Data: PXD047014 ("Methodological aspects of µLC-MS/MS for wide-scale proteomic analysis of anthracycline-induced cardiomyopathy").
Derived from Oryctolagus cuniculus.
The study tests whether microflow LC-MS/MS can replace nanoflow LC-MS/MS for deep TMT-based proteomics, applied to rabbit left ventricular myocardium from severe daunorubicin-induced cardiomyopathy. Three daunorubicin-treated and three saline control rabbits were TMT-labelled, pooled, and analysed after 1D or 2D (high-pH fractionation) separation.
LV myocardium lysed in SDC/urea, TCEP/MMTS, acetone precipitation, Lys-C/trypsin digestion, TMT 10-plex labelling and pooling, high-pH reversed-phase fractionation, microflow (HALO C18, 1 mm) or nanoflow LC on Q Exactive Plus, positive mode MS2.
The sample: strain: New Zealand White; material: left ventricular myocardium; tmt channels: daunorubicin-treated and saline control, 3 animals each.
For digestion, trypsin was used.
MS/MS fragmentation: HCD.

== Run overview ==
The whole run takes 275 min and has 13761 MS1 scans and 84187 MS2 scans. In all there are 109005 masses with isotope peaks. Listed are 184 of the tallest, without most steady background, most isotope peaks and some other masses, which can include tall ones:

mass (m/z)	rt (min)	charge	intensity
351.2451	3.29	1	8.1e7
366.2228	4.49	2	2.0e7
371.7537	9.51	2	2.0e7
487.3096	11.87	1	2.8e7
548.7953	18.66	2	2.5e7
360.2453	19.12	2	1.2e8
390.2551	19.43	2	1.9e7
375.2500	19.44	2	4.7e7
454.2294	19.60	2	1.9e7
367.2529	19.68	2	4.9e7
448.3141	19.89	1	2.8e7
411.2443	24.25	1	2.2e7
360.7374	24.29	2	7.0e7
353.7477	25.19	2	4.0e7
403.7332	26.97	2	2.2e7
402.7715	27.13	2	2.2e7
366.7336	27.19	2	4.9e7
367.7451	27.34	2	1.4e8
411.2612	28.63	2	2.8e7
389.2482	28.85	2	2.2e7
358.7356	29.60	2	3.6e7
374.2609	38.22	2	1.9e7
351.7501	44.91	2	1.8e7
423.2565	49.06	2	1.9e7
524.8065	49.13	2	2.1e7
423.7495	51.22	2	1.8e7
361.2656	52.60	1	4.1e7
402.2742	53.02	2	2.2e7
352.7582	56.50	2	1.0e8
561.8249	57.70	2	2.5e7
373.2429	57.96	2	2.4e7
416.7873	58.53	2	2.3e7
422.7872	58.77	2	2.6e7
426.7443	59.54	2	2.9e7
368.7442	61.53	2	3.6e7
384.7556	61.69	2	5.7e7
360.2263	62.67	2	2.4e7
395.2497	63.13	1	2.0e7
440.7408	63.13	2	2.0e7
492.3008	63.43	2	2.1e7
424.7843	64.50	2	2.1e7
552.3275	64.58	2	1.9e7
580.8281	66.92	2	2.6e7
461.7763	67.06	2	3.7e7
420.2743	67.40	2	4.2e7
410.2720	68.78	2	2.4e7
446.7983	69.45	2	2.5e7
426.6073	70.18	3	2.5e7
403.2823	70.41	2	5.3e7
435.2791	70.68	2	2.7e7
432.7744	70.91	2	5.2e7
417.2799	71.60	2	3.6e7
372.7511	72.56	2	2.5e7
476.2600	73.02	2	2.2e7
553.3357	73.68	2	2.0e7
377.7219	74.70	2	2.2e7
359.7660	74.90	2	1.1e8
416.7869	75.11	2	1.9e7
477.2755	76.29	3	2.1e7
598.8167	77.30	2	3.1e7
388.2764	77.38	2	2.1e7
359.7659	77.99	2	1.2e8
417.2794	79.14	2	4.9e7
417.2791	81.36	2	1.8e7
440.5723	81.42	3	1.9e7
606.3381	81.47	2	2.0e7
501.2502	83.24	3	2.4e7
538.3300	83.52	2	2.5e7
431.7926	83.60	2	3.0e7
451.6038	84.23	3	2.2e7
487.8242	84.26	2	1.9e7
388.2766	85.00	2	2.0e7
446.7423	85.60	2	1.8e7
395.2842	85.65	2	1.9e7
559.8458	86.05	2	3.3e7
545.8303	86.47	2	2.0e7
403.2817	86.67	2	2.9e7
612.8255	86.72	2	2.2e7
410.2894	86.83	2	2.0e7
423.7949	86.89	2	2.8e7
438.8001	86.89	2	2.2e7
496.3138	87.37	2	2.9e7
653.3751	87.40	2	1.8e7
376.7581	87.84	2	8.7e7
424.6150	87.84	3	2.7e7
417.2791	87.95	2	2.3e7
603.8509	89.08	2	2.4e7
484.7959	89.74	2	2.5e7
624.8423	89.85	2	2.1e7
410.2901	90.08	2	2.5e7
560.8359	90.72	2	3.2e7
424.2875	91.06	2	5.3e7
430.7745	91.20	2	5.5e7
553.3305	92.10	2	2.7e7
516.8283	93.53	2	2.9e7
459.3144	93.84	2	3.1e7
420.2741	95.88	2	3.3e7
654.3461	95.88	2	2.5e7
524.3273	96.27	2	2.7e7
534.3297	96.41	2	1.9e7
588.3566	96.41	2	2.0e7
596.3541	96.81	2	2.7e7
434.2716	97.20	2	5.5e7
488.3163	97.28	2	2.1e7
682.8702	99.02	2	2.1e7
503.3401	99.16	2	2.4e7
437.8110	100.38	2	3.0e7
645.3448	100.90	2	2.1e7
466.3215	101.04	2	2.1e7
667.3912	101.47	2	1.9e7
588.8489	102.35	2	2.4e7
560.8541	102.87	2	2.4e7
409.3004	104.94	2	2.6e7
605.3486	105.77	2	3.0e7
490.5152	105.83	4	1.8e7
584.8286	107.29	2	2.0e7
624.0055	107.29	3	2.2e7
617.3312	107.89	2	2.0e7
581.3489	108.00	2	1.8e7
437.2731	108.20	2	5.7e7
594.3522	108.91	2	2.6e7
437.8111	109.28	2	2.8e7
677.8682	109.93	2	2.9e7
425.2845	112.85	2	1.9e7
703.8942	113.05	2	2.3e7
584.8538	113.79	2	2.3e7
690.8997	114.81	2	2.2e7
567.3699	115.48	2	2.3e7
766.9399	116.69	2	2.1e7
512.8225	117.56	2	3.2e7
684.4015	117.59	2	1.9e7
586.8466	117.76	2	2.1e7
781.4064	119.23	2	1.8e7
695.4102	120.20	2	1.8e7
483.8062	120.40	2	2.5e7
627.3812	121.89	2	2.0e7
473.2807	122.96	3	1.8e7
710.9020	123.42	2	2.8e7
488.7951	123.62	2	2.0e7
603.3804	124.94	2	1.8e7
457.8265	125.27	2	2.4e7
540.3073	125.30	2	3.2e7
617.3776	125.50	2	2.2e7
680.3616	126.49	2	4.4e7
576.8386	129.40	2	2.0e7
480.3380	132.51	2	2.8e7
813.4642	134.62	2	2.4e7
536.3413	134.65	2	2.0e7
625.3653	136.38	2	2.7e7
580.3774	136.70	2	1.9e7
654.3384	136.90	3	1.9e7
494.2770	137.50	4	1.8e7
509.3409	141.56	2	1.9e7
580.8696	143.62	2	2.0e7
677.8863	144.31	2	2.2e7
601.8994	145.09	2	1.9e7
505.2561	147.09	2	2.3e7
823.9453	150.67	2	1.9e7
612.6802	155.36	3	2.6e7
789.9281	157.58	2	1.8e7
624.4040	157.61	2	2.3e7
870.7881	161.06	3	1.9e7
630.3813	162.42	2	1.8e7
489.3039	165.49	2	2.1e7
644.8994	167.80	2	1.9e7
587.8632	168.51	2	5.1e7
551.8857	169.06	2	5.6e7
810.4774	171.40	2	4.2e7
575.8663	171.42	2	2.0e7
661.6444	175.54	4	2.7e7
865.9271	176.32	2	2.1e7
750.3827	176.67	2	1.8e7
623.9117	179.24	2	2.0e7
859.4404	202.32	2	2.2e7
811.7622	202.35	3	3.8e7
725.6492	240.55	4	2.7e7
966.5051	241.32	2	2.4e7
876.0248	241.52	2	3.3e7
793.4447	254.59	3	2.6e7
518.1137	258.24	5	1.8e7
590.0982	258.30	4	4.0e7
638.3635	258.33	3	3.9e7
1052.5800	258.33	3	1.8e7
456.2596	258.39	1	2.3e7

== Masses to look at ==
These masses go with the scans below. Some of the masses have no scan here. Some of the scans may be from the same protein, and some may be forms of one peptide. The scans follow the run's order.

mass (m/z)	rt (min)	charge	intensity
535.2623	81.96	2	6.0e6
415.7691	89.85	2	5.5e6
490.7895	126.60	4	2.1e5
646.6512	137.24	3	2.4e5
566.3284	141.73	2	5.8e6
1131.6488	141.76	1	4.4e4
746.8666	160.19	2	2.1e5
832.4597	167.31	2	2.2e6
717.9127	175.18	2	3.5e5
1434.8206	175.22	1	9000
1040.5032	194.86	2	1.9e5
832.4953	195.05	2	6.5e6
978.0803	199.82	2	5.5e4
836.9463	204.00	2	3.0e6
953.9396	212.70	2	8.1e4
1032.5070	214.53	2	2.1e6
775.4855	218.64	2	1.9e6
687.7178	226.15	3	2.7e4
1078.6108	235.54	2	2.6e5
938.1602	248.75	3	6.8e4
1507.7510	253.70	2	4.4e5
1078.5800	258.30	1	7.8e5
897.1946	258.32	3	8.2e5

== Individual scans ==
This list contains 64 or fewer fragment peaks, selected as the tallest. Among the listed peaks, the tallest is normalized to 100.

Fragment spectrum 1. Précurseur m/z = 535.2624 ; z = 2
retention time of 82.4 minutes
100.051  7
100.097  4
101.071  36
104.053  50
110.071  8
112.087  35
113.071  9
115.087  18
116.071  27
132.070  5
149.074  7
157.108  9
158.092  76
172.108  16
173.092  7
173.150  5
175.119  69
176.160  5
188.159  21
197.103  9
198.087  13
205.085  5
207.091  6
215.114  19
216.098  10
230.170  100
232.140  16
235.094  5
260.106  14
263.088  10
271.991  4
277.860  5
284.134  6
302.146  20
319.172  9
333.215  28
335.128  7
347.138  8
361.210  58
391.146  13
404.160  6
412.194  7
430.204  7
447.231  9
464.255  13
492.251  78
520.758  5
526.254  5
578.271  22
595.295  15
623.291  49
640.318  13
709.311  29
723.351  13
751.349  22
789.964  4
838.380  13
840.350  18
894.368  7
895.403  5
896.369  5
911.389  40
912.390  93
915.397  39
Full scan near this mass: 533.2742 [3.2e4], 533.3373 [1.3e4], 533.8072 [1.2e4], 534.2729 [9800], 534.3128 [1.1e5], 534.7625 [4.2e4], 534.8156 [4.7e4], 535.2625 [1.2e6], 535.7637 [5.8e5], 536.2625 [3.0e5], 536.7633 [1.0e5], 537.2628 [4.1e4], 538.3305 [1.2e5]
Likeliest peptide: [+229.1629]-MMMQSGR (prob. 0.99)
Source protein: ADP/ATP translocase 1 (SLC25A4, O46373)
Annotated peaks:
  101.07 immonium Q
  104.05 immonium M
  112.09 immonium R-NH3
  157.11 y1-H2O
  158.09 y1-NH3
  175.12 y1
  198.09 QS-H2O internal
  215.11 y2-NH3
  216.10 QS internal
  230.17 whole tag
  232.14 y2
  235.09 MM-CO internal
  260.11 MQ internal
  263.09 MM internal
  302.15 y3-NH3
  319.17 y3
  333.22 a1
  347.14 MQS internal
  361.21 b1
  391.15 MMQ internal
  404.16 MQSG internal
  430.20 y4-NH3
  447.23 y4
  464.26 a2
  492.25 b2
  526.25 precursor-H2O++
  578.27 y5
  595.30 a3
  623.29 b3
  709.31 y6
  723.35 a4
  751.35 b4
  838.38 b5
  895.40 b6

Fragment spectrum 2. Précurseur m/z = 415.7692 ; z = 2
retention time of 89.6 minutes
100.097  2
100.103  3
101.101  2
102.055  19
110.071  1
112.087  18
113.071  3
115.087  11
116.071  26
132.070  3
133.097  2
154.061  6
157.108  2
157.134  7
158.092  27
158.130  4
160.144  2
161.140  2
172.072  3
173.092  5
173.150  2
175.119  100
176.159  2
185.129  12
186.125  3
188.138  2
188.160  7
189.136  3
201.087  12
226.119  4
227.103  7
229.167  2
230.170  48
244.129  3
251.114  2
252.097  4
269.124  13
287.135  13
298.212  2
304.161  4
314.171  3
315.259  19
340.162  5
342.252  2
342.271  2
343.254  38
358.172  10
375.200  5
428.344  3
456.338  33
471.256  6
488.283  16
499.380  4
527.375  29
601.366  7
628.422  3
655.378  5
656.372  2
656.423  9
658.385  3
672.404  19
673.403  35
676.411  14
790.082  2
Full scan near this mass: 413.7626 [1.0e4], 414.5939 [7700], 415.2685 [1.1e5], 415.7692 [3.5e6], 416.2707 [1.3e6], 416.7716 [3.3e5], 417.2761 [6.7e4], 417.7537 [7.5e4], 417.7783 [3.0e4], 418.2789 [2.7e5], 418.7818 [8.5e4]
Likeliest peptide: no confident match

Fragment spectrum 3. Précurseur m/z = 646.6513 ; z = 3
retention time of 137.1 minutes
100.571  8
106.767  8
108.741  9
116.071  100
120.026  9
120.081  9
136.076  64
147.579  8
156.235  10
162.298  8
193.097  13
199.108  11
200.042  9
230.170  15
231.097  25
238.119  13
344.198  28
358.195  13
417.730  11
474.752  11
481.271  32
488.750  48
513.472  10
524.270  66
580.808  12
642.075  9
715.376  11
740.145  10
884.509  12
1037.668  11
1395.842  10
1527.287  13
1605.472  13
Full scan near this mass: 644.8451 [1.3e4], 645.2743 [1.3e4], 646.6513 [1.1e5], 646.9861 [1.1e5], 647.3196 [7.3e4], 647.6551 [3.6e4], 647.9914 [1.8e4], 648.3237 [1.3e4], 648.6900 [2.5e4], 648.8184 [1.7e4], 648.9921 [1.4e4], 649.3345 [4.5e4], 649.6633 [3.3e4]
Likeliest peptide: [+229.1629]-HNPHFNALPTGYEDP (prob. 0.99)
Source protein: Cytochrome c oxidase subunit (G1ST47)
Annotated peaks:
  116.07 y1
  120.08 immonium F
  136.08 immonium Y
  199.11 PT internal
  230.17 whole tag
  231.10 y2
  358.20 b4++
  481.27 b2
  488.75 b6++
  524.27 b7++
  580.81 b8++
  715.38 b4

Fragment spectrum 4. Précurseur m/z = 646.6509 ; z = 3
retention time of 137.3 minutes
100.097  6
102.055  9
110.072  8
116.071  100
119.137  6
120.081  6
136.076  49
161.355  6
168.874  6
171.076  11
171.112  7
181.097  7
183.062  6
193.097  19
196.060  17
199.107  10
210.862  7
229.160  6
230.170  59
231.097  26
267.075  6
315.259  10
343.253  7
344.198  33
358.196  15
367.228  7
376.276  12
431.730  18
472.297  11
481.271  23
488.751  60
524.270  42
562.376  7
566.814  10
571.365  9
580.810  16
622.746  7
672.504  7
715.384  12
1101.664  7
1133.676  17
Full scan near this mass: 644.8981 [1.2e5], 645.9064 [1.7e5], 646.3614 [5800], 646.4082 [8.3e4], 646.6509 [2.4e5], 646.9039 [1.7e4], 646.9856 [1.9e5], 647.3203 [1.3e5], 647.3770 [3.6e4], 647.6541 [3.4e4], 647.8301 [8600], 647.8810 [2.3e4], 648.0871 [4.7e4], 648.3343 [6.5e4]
The same precursor as scan 3 and at about the same time. Recurring here: that scan's b2, b4, b4++, b6++, b7++, b8++, y1 and y2.
Likeliest peptide: [+229.1629]-HNPHFNALPTGYEDP (prob. 0.99)
Source protein: Cytochrome c oxidase subunit (G1ST47)
Annotated peaks:
  102.06 immonium E
  110.07 immonium H
  116.07 y1
  120.08 immonium F
  136.08 immonium Y
  171.11 PT-CO internal
  181.10 PT-H2O internal
  199.11 PT internal
  230.17 whole tag
  231.10 y2
  358.20 b4++
  367.23 b1
  431.73 b5++
  481.27 b2
  488.75 b6++
  524.27 b7++
  580.81 b8++
  715.38 b4

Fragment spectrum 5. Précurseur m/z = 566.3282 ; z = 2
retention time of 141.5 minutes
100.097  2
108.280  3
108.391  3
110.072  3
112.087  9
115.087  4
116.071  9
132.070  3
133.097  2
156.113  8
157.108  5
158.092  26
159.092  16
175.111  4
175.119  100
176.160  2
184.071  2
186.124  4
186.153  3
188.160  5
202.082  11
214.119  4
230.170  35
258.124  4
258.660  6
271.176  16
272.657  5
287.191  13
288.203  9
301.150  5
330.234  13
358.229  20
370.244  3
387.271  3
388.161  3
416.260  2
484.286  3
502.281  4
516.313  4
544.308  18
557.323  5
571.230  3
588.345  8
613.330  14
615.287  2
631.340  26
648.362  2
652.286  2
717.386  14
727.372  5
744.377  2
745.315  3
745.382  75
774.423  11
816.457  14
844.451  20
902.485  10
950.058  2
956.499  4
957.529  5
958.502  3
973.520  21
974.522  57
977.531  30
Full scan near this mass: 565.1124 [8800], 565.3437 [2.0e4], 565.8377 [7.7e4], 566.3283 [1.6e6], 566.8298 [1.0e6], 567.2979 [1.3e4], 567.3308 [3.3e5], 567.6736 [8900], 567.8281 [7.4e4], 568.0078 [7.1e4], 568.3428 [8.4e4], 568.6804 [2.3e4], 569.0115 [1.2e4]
Likeliest peptide: [+229.1629]-GAWSNVLR (prob. 0.99)
Source protein: ADP/ATP translocase 1 (SLC25A4, O46373)
Annotated peaks:
  112.09 immonium R-NH3
  157.11 y1-H2O
  158.09 y1-NH3
  159.09 immonium W
  175.12 y1
  184.07 SN-H2O internal
  186.12 NV-CO internal
  202.08 SN internal
  214.12 NV internal
  230.17 whole tag
  258.12 AW internal
  271.18 y2-NH3
  287.19 b1
  288.20 y2
  301.15 SNV internal
  330.23 a2
  358.23 b2
  370.24 y3-NH3
  387.27 y3
  388.16 WSN internal
  484.29 y4-NH3
  516.31 a3
  544.31 b3
  557.32 precursor-H2O++
  588.35 y5
  613.33 b4-H2O
  631.34 b4
  717.39 a5
  727.37 b5-H2O
  745.38 b5
  774.42 y6
  816.46 a6
  844.45 b6
  957.53 b7

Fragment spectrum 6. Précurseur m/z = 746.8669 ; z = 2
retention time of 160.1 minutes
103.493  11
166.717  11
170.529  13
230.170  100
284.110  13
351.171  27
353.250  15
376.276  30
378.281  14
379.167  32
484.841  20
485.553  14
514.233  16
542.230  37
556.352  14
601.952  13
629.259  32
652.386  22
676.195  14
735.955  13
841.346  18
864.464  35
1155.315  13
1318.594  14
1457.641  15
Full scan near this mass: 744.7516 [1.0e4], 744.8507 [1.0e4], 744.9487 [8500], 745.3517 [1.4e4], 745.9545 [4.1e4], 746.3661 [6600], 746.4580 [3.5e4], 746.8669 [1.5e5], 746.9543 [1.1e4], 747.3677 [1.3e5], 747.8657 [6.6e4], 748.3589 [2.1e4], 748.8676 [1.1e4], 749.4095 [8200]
Likeliest peptide: no confident match

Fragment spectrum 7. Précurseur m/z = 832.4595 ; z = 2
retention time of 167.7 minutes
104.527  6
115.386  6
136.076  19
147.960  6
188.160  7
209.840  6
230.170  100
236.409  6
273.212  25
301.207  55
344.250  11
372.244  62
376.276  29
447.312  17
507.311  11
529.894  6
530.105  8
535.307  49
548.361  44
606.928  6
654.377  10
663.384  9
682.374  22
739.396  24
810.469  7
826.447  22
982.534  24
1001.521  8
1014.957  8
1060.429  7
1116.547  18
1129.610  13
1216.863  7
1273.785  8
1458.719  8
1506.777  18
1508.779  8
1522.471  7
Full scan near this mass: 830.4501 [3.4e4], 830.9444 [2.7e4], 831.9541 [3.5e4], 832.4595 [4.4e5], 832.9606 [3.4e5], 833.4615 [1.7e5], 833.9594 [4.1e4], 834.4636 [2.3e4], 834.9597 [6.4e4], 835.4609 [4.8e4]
Likeliest peptide: [+229.1629]-AAYFGVYDTAK[+229.1629] (prob. 0.99)
Source protein: ADP/ATP translocase 1 (SLC25A4, O46373)
Annotated peaks:
  136.08 immonium Y
  230.17 whole tag
  273.21 a1
  301.21 b1
  344.25 a2
  372.24 b2
  376.28 y1
  447.31 y2
  507.31 a3
  535.31 b3
  548.36 y3
  654.38 a4
  663.38 y4
  682.37 b4
  739.40 b5
  826.45 y5
  982.53 y7
  1001.52 b7
  1116.55 b8
  1129.61 y8

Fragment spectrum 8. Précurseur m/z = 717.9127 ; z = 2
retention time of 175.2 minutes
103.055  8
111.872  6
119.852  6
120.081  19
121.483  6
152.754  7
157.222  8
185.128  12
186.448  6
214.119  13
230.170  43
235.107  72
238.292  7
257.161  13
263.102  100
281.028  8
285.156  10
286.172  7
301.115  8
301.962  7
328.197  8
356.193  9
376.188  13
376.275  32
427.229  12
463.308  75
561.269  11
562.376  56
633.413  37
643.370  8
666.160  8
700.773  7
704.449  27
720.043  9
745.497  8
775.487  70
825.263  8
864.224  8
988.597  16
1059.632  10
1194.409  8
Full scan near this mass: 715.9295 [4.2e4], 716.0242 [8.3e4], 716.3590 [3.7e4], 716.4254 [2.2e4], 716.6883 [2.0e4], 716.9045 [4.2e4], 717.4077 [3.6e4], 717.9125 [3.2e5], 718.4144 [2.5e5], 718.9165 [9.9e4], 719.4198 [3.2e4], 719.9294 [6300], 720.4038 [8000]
Likeliest peptide: DFLAGGVAAAVSK[+229.1629] (prob. 0.99)
Source protein: ADP/ATP translocase 1 (SLC25A4, O46373)
Annotated peaks:
  120.08 immonium F
  185.13 LA internal
  214.12 GGV internal
  230.17 whole tag
  235.11 a2
  263.10 b2
  285.16 AGGV internal
  376.19 b3
  376.28 y1
  463.31 y2
  561.27 b6
  562.38 y3
  633.41 y4
  704.45 y5
  775.49 y6
  988.60 y9
  1059.63 y10

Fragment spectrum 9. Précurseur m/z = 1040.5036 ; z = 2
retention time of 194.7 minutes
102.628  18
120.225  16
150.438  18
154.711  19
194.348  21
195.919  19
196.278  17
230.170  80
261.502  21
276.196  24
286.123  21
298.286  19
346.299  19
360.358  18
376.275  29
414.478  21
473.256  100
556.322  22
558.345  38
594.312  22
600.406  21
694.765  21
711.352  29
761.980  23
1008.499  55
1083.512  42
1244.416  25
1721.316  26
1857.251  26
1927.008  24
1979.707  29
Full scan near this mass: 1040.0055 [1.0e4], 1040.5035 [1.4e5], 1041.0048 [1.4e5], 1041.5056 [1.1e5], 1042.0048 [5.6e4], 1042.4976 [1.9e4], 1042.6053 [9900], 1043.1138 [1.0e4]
Likeliest peptide: [+229.1629]-GADIM[+15.9949]YTGTVDC[+45.9877]WK[+229.1629] (prob. 0.90)
Source protein: ADP/ATP translocase 1 (SLC25A4, O46373)
Annotated peaks:
  230.17 whole tag
  376.28 y1
  473.26 b3
  711.35 y3
  1008.50 y6-H2O
  1083.51 y7

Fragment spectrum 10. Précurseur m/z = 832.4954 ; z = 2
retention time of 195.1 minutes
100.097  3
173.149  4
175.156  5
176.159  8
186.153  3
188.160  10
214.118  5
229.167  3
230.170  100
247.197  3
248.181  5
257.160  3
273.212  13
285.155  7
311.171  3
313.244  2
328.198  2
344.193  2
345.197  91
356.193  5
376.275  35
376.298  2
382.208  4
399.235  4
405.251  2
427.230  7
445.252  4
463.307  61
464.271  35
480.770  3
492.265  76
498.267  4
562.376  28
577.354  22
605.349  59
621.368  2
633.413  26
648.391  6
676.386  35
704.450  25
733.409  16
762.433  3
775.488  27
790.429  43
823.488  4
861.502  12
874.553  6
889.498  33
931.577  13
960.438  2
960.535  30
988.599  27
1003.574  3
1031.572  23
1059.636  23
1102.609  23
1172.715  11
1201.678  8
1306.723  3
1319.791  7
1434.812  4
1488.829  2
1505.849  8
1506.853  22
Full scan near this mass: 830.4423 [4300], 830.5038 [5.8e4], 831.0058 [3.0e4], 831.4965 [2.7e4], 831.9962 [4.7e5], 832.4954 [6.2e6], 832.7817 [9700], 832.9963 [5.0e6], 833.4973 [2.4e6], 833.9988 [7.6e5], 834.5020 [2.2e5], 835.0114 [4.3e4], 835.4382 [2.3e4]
Compared with scan 8, this peptide measures about 229.17 Da heavier. The peaks in common include scan 8's y1, y2, y3, y4, y5, y6, y9 and y10. Moved by the same mass: that scan's b2 to 492.27, b3 to 605.35, b6 to 790.43.
Likeliest peptide: [+229.1629]-DFLAGGVAAAVSK[+229.1629] (prob. 0.99)
Source protein: ADP/ATP translocase 1 (SLC25A4, O46373)
Annotated peaks:
  214.12 GGV internal
  230.17 whole tag
  285.16 AGGV internal
  345.20 b1
  376.28 y1
  463.31 y2
  464.27 a2
  492.27 b2
  562.38 y3
  577.35 a3
  605.35 b3
  633.41 y4
  648.39 a4
  676.39 b4
  704.45 y5
  733.41 b5
  762.43 a6
  775.49 y6
  790.43 b6
  823.49 precursor-H2O++
  861.50 a7
  874.55 y7
  889.50 b7
  931.58 y8
  960.54 b8
  988.60 y9
  1003.57 a9
  1031.57 b9
  1059.64 y10
  1102.61 b10
  1172.72 y11
  1201.68 b11
  1319.79 y12

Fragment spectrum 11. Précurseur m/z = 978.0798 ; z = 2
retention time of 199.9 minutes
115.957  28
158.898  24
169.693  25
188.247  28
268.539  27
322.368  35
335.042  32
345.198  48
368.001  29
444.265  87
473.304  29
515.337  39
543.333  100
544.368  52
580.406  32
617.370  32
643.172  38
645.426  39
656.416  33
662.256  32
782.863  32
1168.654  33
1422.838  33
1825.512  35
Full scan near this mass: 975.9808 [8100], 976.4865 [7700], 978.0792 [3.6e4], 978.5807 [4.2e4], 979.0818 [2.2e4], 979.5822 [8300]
Likeliest peptide: [+229.1629]-DVVLPSEIEVTPAK[+229.1629] (prob. 0.90)
Source protein: Microtubule-associated protein (MAP4, A0A5F9CXY5)
Annotated peaks:
  345.20 b1
  444.27 b2
  515.34 a3
  543.33 b3
  544.37 y3
  656.42 b4

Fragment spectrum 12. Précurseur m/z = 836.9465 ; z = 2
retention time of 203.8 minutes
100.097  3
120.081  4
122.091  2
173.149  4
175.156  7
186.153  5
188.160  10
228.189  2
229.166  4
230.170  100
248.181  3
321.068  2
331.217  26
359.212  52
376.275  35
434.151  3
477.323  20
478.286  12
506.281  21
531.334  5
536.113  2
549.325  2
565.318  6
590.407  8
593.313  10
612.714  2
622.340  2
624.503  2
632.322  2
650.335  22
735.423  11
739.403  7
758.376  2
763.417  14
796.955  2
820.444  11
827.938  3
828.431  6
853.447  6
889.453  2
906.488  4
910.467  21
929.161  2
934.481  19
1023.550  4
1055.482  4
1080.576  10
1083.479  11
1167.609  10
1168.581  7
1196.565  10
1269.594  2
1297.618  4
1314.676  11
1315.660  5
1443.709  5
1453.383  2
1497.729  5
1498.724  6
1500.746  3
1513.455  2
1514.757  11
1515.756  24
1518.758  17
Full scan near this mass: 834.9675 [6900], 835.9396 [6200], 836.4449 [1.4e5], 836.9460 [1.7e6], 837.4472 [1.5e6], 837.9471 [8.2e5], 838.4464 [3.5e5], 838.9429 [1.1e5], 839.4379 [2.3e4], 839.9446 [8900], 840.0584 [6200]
Likeliest peptide: [+229.1629]-EFSGLGNC[+45.9877]LTK[+229.1629] (prob. 0.99)
Source protein: ADP/ATP translocase 1 (SLC25A4, O46373)
Annotated peaks:
  120.08 immonium F
  230.17 whole tag
  321.07 GNC[+45.9877] internal
  331.22 a1
  359.21 b1
  376.28 y1
  434.15 LGNC[+45.9877] internal
  477.32 y2
  478.29 a2
  506.28 b2
  565.32 a3
  590.41 y3
  593.31 b3
  622.34 a4
  632.32 b4-H2O
  650.34 b4
  735.42 a5
  739.40 y4
  763.42 b5
  820.44 b6
  827.94 precursor-H2O++
  828.43 precursor-NH3++
  853.45 y5
  906.49 a7
  910.47 y6
  934.48 b7
  1023.55 y7
  1055.48 a8
  1080.58 y8
  1083.48 b8
  1167.61 y9
  1196.57 b9
  1297.62 b10
  1314.68 y10

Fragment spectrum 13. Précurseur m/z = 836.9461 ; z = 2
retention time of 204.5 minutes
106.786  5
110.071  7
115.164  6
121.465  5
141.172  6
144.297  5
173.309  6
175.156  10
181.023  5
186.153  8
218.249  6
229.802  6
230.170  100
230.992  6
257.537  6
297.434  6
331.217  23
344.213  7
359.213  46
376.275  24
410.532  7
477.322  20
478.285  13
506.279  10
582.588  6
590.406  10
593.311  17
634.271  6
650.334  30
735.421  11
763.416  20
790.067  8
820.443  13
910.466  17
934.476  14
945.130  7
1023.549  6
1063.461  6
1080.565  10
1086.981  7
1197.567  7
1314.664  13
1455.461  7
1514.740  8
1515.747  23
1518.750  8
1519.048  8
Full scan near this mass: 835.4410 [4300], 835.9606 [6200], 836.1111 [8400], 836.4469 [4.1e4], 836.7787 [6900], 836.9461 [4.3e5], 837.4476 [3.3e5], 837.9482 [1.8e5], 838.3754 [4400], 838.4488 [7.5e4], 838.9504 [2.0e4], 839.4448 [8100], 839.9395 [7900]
Same precursor as scan 12. The peaks in common include scan 12's b7, y1, y2, y3, y6, y7, y8 and y10.
Likeliest peptide: [+229.1629]-EFSGLGNC[+45.9877]LTK[+229.1629] (prob. 0.99)
Source protein: ADP/ATP translocase 1 (SLC25A4, O46373)
Annotated peaks:
  230.17 whole tag
  331.22 a1
  359.21 b1
  376.28 y1
  477.32 y2
  478.29 a2
  506.28 b2
  590.41 y3
  593.31 b3
  650.33 b4
  735.42 a5
  763.42 b5
  820.44 b6
  910.47 y6
  934.48 b7
  1023.55 y7
  1080.57 y8
  1314.66 y10

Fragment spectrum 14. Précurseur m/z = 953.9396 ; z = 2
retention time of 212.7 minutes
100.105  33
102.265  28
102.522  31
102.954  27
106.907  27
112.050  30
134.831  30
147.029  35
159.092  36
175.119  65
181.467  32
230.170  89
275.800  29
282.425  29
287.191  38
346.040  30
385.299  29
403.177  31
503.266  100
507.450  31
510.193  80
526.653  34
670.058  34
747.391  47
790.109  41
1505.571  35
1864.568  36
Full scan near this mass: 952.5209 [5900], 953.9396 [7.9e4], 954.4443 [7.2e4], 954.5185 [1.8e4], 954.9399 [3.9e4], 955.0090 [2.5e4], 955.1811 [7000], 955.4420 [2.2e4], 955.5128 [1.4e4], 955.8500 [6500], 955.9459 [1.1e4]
Likeliest peptide: [+229.1629]-GTDIMYTGTLDC[+45.9877]WR (prob. 0.80)
Source protein: a variant or close relative of ADP/ATP translocase 1 (SLC25A4, O46373), if the peptide is right
Annotated peaks:
  159.09 immonium W
  175.12 y1
  230.17 whole tag
  287.19 b1
  503.27 b3
  510.19 y3
  747.39 b5

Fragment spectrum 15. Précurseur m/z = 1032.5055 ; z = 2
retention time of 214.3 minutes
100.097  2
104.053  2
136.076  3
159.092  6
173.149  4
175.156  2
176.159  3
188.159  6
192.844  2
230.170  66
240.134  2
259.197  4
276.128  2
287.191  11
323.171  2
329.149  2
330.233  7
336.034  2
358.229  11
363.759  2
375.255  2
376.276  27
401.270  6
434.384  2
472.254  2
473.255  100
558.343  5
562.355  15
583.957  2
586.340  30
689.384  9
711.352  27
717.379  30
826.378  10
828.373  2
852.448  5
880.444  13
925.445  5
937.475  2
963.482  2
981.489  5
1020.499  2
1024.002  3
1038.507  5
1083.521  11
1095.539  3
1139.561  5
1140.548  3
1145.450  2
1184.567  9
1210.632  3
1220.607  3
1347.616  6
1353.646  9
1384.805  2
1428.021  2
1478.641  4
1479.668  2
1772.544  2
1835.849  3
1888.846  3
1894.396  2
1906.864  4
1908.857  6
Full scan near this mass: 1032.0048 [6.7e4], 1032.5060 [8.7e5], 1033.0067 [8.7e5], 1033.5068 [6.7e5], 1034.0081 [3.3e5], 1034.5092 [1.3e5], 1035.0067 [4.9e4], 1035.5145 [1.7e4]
Compared with scan 9, the neutral mass is about 16.00 Da lighter. Shared peaks include scan 9's b3, y1, y3 and y7.
Likeliest peptide: [+229.1629]-GADIMYTGTVDC[+45.9877]WK[+229.1629] (prob. 0.99)
Source protein: ADP/ATP translocase 1 (SLC25A4, O46373)
Annotated peaks:
  104.05 immonium M
  136.08 immonium Y
  159.09 immonium W
  230.17 whole tag
  259.20 a1
  287.19 b1
  330.23 a2
  358.23 b2
  376.28 y1
  473.26 b3
  558.34 a4
  562.36 y2
  586.34 b4
  689.38 a5
  711.35 y3
  717.38 b5
  826.38 y4
  852.45 a6
  880.44 b6
  925.45 y5
  963.48 b7-H2O
  981.49 b7
  1020.50 b8-H2O
  1038.51 b8
  1083.52 y7
  1139.56 b9
  1184.57 y8
  1220.61 b10-H2O
  1347.62 y9
  1353.65 b11

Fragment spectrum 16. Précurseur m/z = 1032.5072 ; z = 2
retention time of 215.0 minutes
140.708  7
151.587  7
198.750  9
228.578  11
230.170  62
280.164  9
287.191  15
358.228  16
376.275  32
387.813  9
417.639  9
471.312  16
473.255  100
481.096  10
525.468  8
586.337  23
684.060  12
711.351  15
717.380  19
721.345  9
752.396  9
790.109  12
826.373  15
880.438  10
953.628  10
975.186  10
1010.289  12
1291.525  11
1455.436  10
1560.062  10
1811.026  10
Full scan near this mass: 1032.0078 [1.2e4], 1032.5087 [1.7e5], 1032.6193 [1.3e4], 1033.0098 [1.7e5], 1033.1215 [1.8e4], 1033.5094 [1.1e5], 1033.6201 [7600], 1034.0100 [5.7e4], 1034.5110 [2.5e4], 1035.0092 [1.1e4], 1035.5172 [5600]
The same precursor as scan 15. The peaks in common include that scan's b2, b3, b4, b5, b6, y1, y3 and y4.
Likeliest peptide: [+229.1629]-GADIMYTGTVDC[+45.9877]WK[+229.1629] (prob. 0.99)
Source protein: ADP/ATP translocase 1 (SLC25A4, O46373)
Annotated peaks:
  230.17 whole tag
  287.19 b1
  358.23 b2
  376.28 y1
  473.26 b3
  586.34 b4
  711.35 y3
  717.38 b5
  826.37 y4
  880.44 b6

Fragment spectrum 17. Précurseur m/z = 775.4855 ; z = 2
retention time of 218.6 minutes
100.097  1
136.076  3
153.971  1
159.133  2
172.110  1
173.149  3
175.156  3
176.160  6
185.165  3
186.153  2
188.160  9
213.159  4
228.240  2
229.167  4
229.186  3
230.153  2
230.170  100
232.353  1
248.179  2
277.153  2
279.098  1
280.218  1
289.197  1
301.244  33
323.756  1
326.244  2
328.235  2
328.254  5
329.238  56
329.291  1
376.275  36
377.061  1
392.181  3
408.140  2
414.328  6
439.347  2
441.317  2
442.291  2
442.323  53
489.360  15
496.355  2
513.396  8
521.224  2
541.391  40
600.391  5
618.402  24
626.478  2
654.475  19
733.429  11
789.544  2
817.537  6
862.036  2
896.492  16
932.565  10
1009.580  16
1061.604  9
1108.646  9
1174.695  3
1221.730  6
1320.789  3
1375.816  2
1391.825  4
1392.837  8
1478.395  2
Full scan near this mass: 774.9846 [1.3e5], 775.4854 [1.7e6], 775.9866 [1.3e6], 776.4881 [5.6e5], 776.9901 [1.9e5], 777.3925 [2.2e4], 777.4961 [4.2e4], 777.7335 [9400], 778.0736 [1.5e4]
Likeliest peptide: [+229.1629]-VLVLYDEIK[+229.1629] (prob. 0.99)
Source protein: ADP/ATP translocase 1 (SLC25A4, O46373)
Annotated peaks:
  136.08 immonium Y
  185.17 LV-CO internal
  213.16 LV internal
  230.17 whole tag
  277.15 LY internal
  279.10 YD internal
  301.24 a1
  326.24 LVL internal
  329.24 b1
  376.28 y1
  392.18 LYD internal
  408.14 YDE internal
  414.33 a2
  442.32 b2
  489.36 y2
  513.40 a3
  521.22 LYDE internal
  541.39 b3
  600.39 y3-H2O
  618.40 y3
  626.48 a4
  654.48 b4
  733.43 y4
  789.54 a5
  817.54 b5
  896.49 y5
  932.57 b6
  1009.58 y6
  1061.60 b7
  1108.65 y7
  1174.70 b8
  1221.73 y8

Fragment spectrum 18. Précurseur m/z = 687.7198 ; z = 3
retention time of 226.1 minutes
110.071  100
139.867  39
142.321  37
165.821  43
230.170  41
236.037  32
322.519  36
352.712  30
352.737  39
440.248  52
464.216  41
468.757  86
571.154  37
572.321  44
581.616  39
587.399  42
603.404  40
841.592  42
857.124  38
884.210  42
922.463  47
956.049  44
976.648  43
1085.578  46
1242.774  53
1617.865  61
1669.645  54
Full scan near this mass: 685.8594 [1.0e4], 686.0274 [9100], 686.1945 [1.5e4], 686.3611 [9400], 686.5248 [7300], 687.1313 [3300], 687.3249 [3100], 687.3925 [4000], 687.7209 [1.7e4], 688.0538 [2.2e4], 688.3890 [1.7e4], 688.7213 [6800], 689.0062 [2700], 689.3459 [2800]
Likeliest peptide: [+229.1629]-VQDLGHGC[+45.9877]IFLVQK[+229.1629] (prob. 0.90)
Source protein: Talin 2 (TLN2, G1T4P7)
Annotated peaks:
  110.07 immonium H
  230.17 whole tag
  440.25 b6++
  468.76 b7++
  572.32 b3
  603.40 y3
  976.65 y6

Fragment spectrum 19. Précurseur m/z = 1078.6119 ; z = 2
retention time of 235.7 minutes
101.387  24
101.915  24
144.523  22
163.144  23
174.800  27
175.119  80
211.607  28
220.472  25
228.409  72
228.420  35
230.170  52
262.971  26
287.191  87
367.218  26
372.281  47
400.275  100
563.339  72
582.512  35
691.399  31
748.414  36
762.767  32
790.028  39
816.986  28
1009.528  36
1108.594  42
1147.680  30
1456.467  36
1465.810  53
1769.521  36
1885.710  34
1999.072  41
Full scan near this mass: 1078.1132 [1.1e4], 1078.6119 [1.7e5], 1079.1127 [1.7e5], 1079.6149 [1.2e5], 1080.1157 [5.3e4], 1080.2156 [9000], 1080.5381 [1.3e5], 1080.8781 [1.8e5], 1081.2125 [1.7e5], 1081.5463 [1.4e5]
Likeliest peptide: [+229.1629]-GLYQGFNVSVQGIIIYR (prob. 0.99)
Source protein: ADP/ATP translocase 1 (SLC25A4, O46373)
Annotated peaks:
  175.12 y1
  230.17 whole tag
  287.19 b1
  372.28 a2
  400.28 b2
  563.34 b3
  691.40 b4
  748.41 b5
  1009.53 b7
  1108.59 b8
  1147.68 y10
  1465.81 y13

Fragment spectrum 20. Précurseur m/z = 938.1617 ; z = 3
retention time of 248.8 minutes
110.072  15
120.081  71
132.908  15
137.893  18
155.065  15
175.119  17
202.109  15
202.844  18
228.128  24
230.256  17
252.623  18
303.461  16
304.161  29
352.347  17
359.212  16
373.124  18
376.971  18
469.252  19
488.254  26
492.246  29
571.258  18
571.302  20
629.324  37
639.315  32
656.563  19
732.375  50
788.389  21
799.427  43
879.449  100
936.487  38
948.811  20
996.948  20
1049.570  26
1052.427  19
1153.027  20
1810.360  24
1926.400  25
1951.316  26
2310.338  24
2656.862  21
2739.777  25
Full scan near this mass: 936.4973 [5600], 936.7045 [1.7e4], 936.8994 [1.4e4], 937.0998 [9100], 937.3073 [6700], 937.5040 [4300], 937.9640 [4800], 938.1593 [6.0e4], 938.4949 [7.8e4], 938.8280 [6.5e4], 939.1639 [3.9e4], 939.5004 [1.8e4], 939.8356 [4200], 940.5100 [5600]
Likeliest peptide: [+229.1629]-EEPFFPPPAEFVFIHAVPVEER (prob. 0.90)
Source protein: Heterogeneous nuclear ribonucleoprotein U-like protein 2 (HNRNPUL2, G1SXA5)
Annotated peaks:
  110.07 immonium H
  120.08 immonium F
  175.12 y1
  304.16 y2
  359.21 b1
  469.25 FIHA internal
  488.25 b2
  492.25 PPPAE internal
  629.32 y5
  639.32 PPPAEF internal
  732.38 b4
  799.43 y7
  879.45 b5
  936.49 y8
  1049.57 y9

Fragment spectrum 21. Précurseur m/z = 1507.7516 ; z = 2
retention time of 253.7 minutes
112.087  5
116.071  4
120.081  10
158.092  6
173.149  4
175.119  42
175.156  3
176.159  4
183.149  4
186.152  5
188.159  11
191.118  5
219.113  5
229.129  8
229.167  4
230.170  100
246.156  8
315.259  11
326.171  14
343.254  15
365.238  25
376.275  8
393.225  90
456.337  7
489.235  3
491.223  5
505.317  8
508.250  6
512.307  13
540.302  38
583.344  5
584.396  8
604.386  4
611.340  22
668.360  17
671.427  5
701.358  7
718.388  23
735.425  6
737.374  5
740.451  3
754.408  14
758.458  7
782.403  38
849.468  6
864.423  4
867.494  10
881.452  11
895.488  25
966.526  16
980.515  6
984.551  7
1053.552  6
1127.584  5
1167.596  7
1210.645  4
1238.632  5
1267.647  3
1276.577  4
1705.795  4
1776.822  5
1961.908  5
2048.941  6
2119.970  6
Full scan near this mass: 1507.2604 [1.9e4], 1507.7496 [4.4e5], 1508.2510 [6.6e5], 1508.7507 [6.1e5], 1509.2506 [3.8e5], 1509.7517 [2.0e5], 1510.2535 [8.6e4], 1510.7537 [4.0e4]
Likeliest peptide: [+229.1629]-YFAGNLASGGAAGATSLC[+45.9877]FVYPLDFAR (prob. 0.99)
Source protein: ADP/ATP translocase 1 (SLC25A4, O46373)
Annotated peaks:
  112.09 immonium R-NH3
  120.08 immonium F
  158.09 y1-NH3
  175.12 y1
  191.12 FA-CO internal
  219.11 FA internal
  229.13 y2-NH3
  230.17 whole tag
  246.16 y2
  326.17 PLD internal
  365.24 a1
  393.23 y3
  489.24 YPLD internal
  491.22 y4-NH3
  508.25 y4
  512.31 a2
  540.30 b2
  583.34 a3
  611.34 b3
  668.36 b4
  701.36 y6-NH3
  718.39 y6
  754.41 a5
  782.40 b5
  864.42 y7-NH3
  867.49 a6
  881.45 y7
  895.49 b6
  966.53 b7
  980.52 y8
  1053.55 b8
  1127.58 y9
  1167.60 b10
  1210.65 a11
  1238.63 b11
  1276.58 y10
  1705.80 y15
  1776.82 y16
  1961.91 y19
  2048.94 y20
  2119.97 y21

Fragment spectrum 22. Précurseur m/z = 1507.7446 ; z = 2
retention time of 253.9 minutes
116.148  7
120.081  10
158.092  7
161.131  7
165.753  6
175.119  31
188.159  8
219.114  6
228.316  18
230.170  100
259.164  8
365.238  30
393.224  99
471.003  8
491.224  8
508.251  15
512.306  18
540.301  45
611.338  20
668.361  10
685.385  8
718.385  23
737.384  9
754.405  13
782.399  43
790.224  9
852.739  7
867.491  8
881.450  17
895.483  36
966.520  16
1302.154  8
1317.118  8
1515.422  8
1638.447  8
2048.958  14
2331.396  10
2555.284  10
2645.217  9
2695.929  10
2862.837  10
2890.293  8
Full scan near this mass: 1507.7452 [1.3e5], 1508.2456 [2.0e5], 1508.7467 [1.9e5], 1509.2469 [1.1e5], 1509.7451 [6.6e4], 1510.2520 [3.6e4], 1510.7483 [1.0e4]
Same precursor as scan 21 and at about the same time. The peaks in common include that scan's b6, b7, y1, y3, y4, y6, y7 and y20.
Likeliest peptide: [+229.1629]-YFAGNLASGGAAGATSLC[+45.9877]FVYPLDFAR (prob. 0.90)
Source protein: ADP/ATP translocase 1 (SLC25A4, O46373)
Annotated peaks:
  120.08 immonium F
  158.09 y1-NH3
  175.12 y1
  219.11 FA internal
  230.17 whole tag
  365.24 a1
  393.22 y3
  491.22 y4-NH3
  508.25 y4
  512.31 a2
  540.30 b2
  611.34 b3
  668.36 b4
  718.39 y6
  754.41 a5
  782.40 b5
  867.49 a6
  881.45 y7
  895.48 b6
  966.52 b7
  2048.96 y20

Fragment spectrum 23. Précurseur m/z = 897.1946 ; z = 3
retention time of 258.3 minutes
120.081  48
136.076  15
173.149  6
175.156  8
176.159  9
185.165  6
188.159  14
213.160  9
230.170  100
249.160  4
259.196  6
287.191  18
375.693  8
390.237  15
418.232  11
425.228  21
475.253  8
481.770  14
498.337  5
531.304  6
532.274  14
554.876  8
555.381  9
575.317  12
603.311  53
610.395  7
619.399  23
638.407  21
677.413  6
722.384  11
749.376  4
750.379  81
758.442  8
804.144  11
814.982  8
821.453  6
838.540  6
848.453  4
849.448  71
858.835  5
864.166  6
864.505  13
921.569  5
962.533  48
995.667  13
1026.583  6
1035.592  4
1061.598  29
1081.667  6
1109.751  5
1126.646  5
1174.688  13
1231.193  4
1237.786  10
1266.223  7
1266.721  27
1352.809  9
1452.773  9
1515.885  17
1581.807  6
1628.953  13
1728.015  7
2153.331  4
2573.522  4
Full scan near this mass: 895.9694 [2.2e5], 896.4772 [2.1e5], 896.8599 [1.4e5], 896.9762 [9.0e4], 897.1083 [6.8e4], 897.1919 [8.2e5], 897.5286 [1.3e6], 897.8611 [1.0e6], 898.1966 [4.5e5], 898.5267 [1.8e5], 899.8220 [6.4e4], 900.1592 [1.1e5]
Likeliest peptide: [+229.1629]-GMGGAFVLVLYDEIK[+229.1629]K[+229.1629]YV (prob. 0.99)
Source protein: ADP/ATP translocase 1 (SLC25A4, O46373)
Annotated peaks:
  120.08 immonium F
  136.08 immonium Y
  185.17 VL-CO internal
  213.16 VL internal
  230.17 whole tag
  259.20 a1
  287.19 b1
  390.24 a2
  418.23 b2
  475.25 b3
  498.34 y4++
  532.27 b4
  554.88 y5++
  555.38 y5++ isotope
  575.32 a5
  603.31 b5
  610.40 y6-H2O++
  619.40 y6++
  638.41 y3
  722.38 a6
  750.38 b6
  758.44 y8++
  814.98 y9++
  821.45 a7
  849.45 b7
  962.53 b8
  995.67 y4
  1026.58 b15++
  1061.60 b9
  1174.69 b10
  1237.79 y6
  1352.81 y7
  1452.77 b12
  1515.89 y8
  1581.81 b13
  1628.95 y9
  1728.02 y10

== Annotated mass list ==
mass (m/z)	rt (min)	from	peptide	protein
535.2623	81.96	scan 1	[+229.1629]-MMMQSGR	SLC25A4
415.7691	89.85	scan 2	unknown	-
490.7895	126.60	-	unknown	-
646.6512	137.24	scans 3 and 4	[+229.1629]-HNPHFNALPTGYEDP	Cytochrome c oxidase subunit (G1ST47)
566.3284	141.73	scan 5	[+229.1629]-GAWSNVLR	SLC25A4
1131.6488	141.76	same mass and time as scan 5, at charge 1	[+229.1629]-GAWSNVLR	SLC25A4
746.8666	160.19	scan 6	unknown	-
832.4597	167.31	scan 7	[+229.1629]-AAYFGVYDTAK[+229.1629]	SLC25A4
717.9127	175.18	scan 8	DFLAGGVAAAVSK[+229.1629]	SLC25A4
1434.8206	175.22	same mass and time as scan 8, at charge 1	DFLAGGVAAAVSK[+229.1629]	SLC25A4
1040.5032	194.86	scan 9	[+229.1629]-GADIM[+15.9949]YTGTVDC[+45.9877]WK[+229.1629]	SLC25A4
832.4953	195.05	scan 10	[+229.1629]-DFLAGGVAAAVSK[+229.1629]	SLC25A4
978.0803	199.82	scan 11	[+229.1629]-DVVLPSEIEVTPAK[+229.1629]	MAP4
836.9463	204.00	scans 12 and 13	[+229.1629]-EFSGLGNC[+45.9877]LTK[+229.1629]	SLC25A4
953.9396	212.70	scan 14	[+229.1629]-GTDIMYTGTLDC[+45.9877]WR (uncertain)	a variant or close relative of SLC25A4, if the peptide is right
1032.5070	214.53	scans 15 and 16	[+229.1629]-GADIMYTGTVDC[+45.9877]WK[+229.1629]	SLC25A4
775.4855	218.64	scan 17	[+229.1629]-VLVLYDEIK[+229.1629]	SLC25A4
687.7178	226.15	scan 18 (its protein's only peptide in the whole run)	[+229.1629]-VQDLGHGC[+45.9877]IFLVQK[+229.1629]	TLN2 (rests on one peptide)
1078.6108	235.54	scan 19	[+229.1629]-GLYQGFNVSVQGIIIYR	SLC25A4
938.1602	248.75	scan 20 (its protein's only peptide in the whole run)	[+229.1629]-EEPFFPPPAEFVFIHAVPVEER	HNRNPUL2 (rests on one peptide)
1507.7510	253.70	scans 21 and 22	[+229.1629]-YFAGNLASGGAAGATSLC[+45.9877]FVYPLDFAR	SLC25A4
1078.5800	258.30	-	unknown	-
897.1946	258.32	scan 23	[+229.1629]-GMGGAFVLVLYDEIK[+229.1629]K[+229.1629]YV	SLC25A4

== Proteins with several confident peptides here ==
- Scans 1, 5, 7, 8, 9, 10, 12, 13, 15, 16, 17, 19, 21, 22 and 23: 10 peptides of ADP/ATP translocase 1 (SLC25A4, O46373). These scans cover residues 11-23, 112-138, 153-163, 172-199, 238-244, 246-259 and 273-298 of its 298 residues. Scan 14 may belong here too.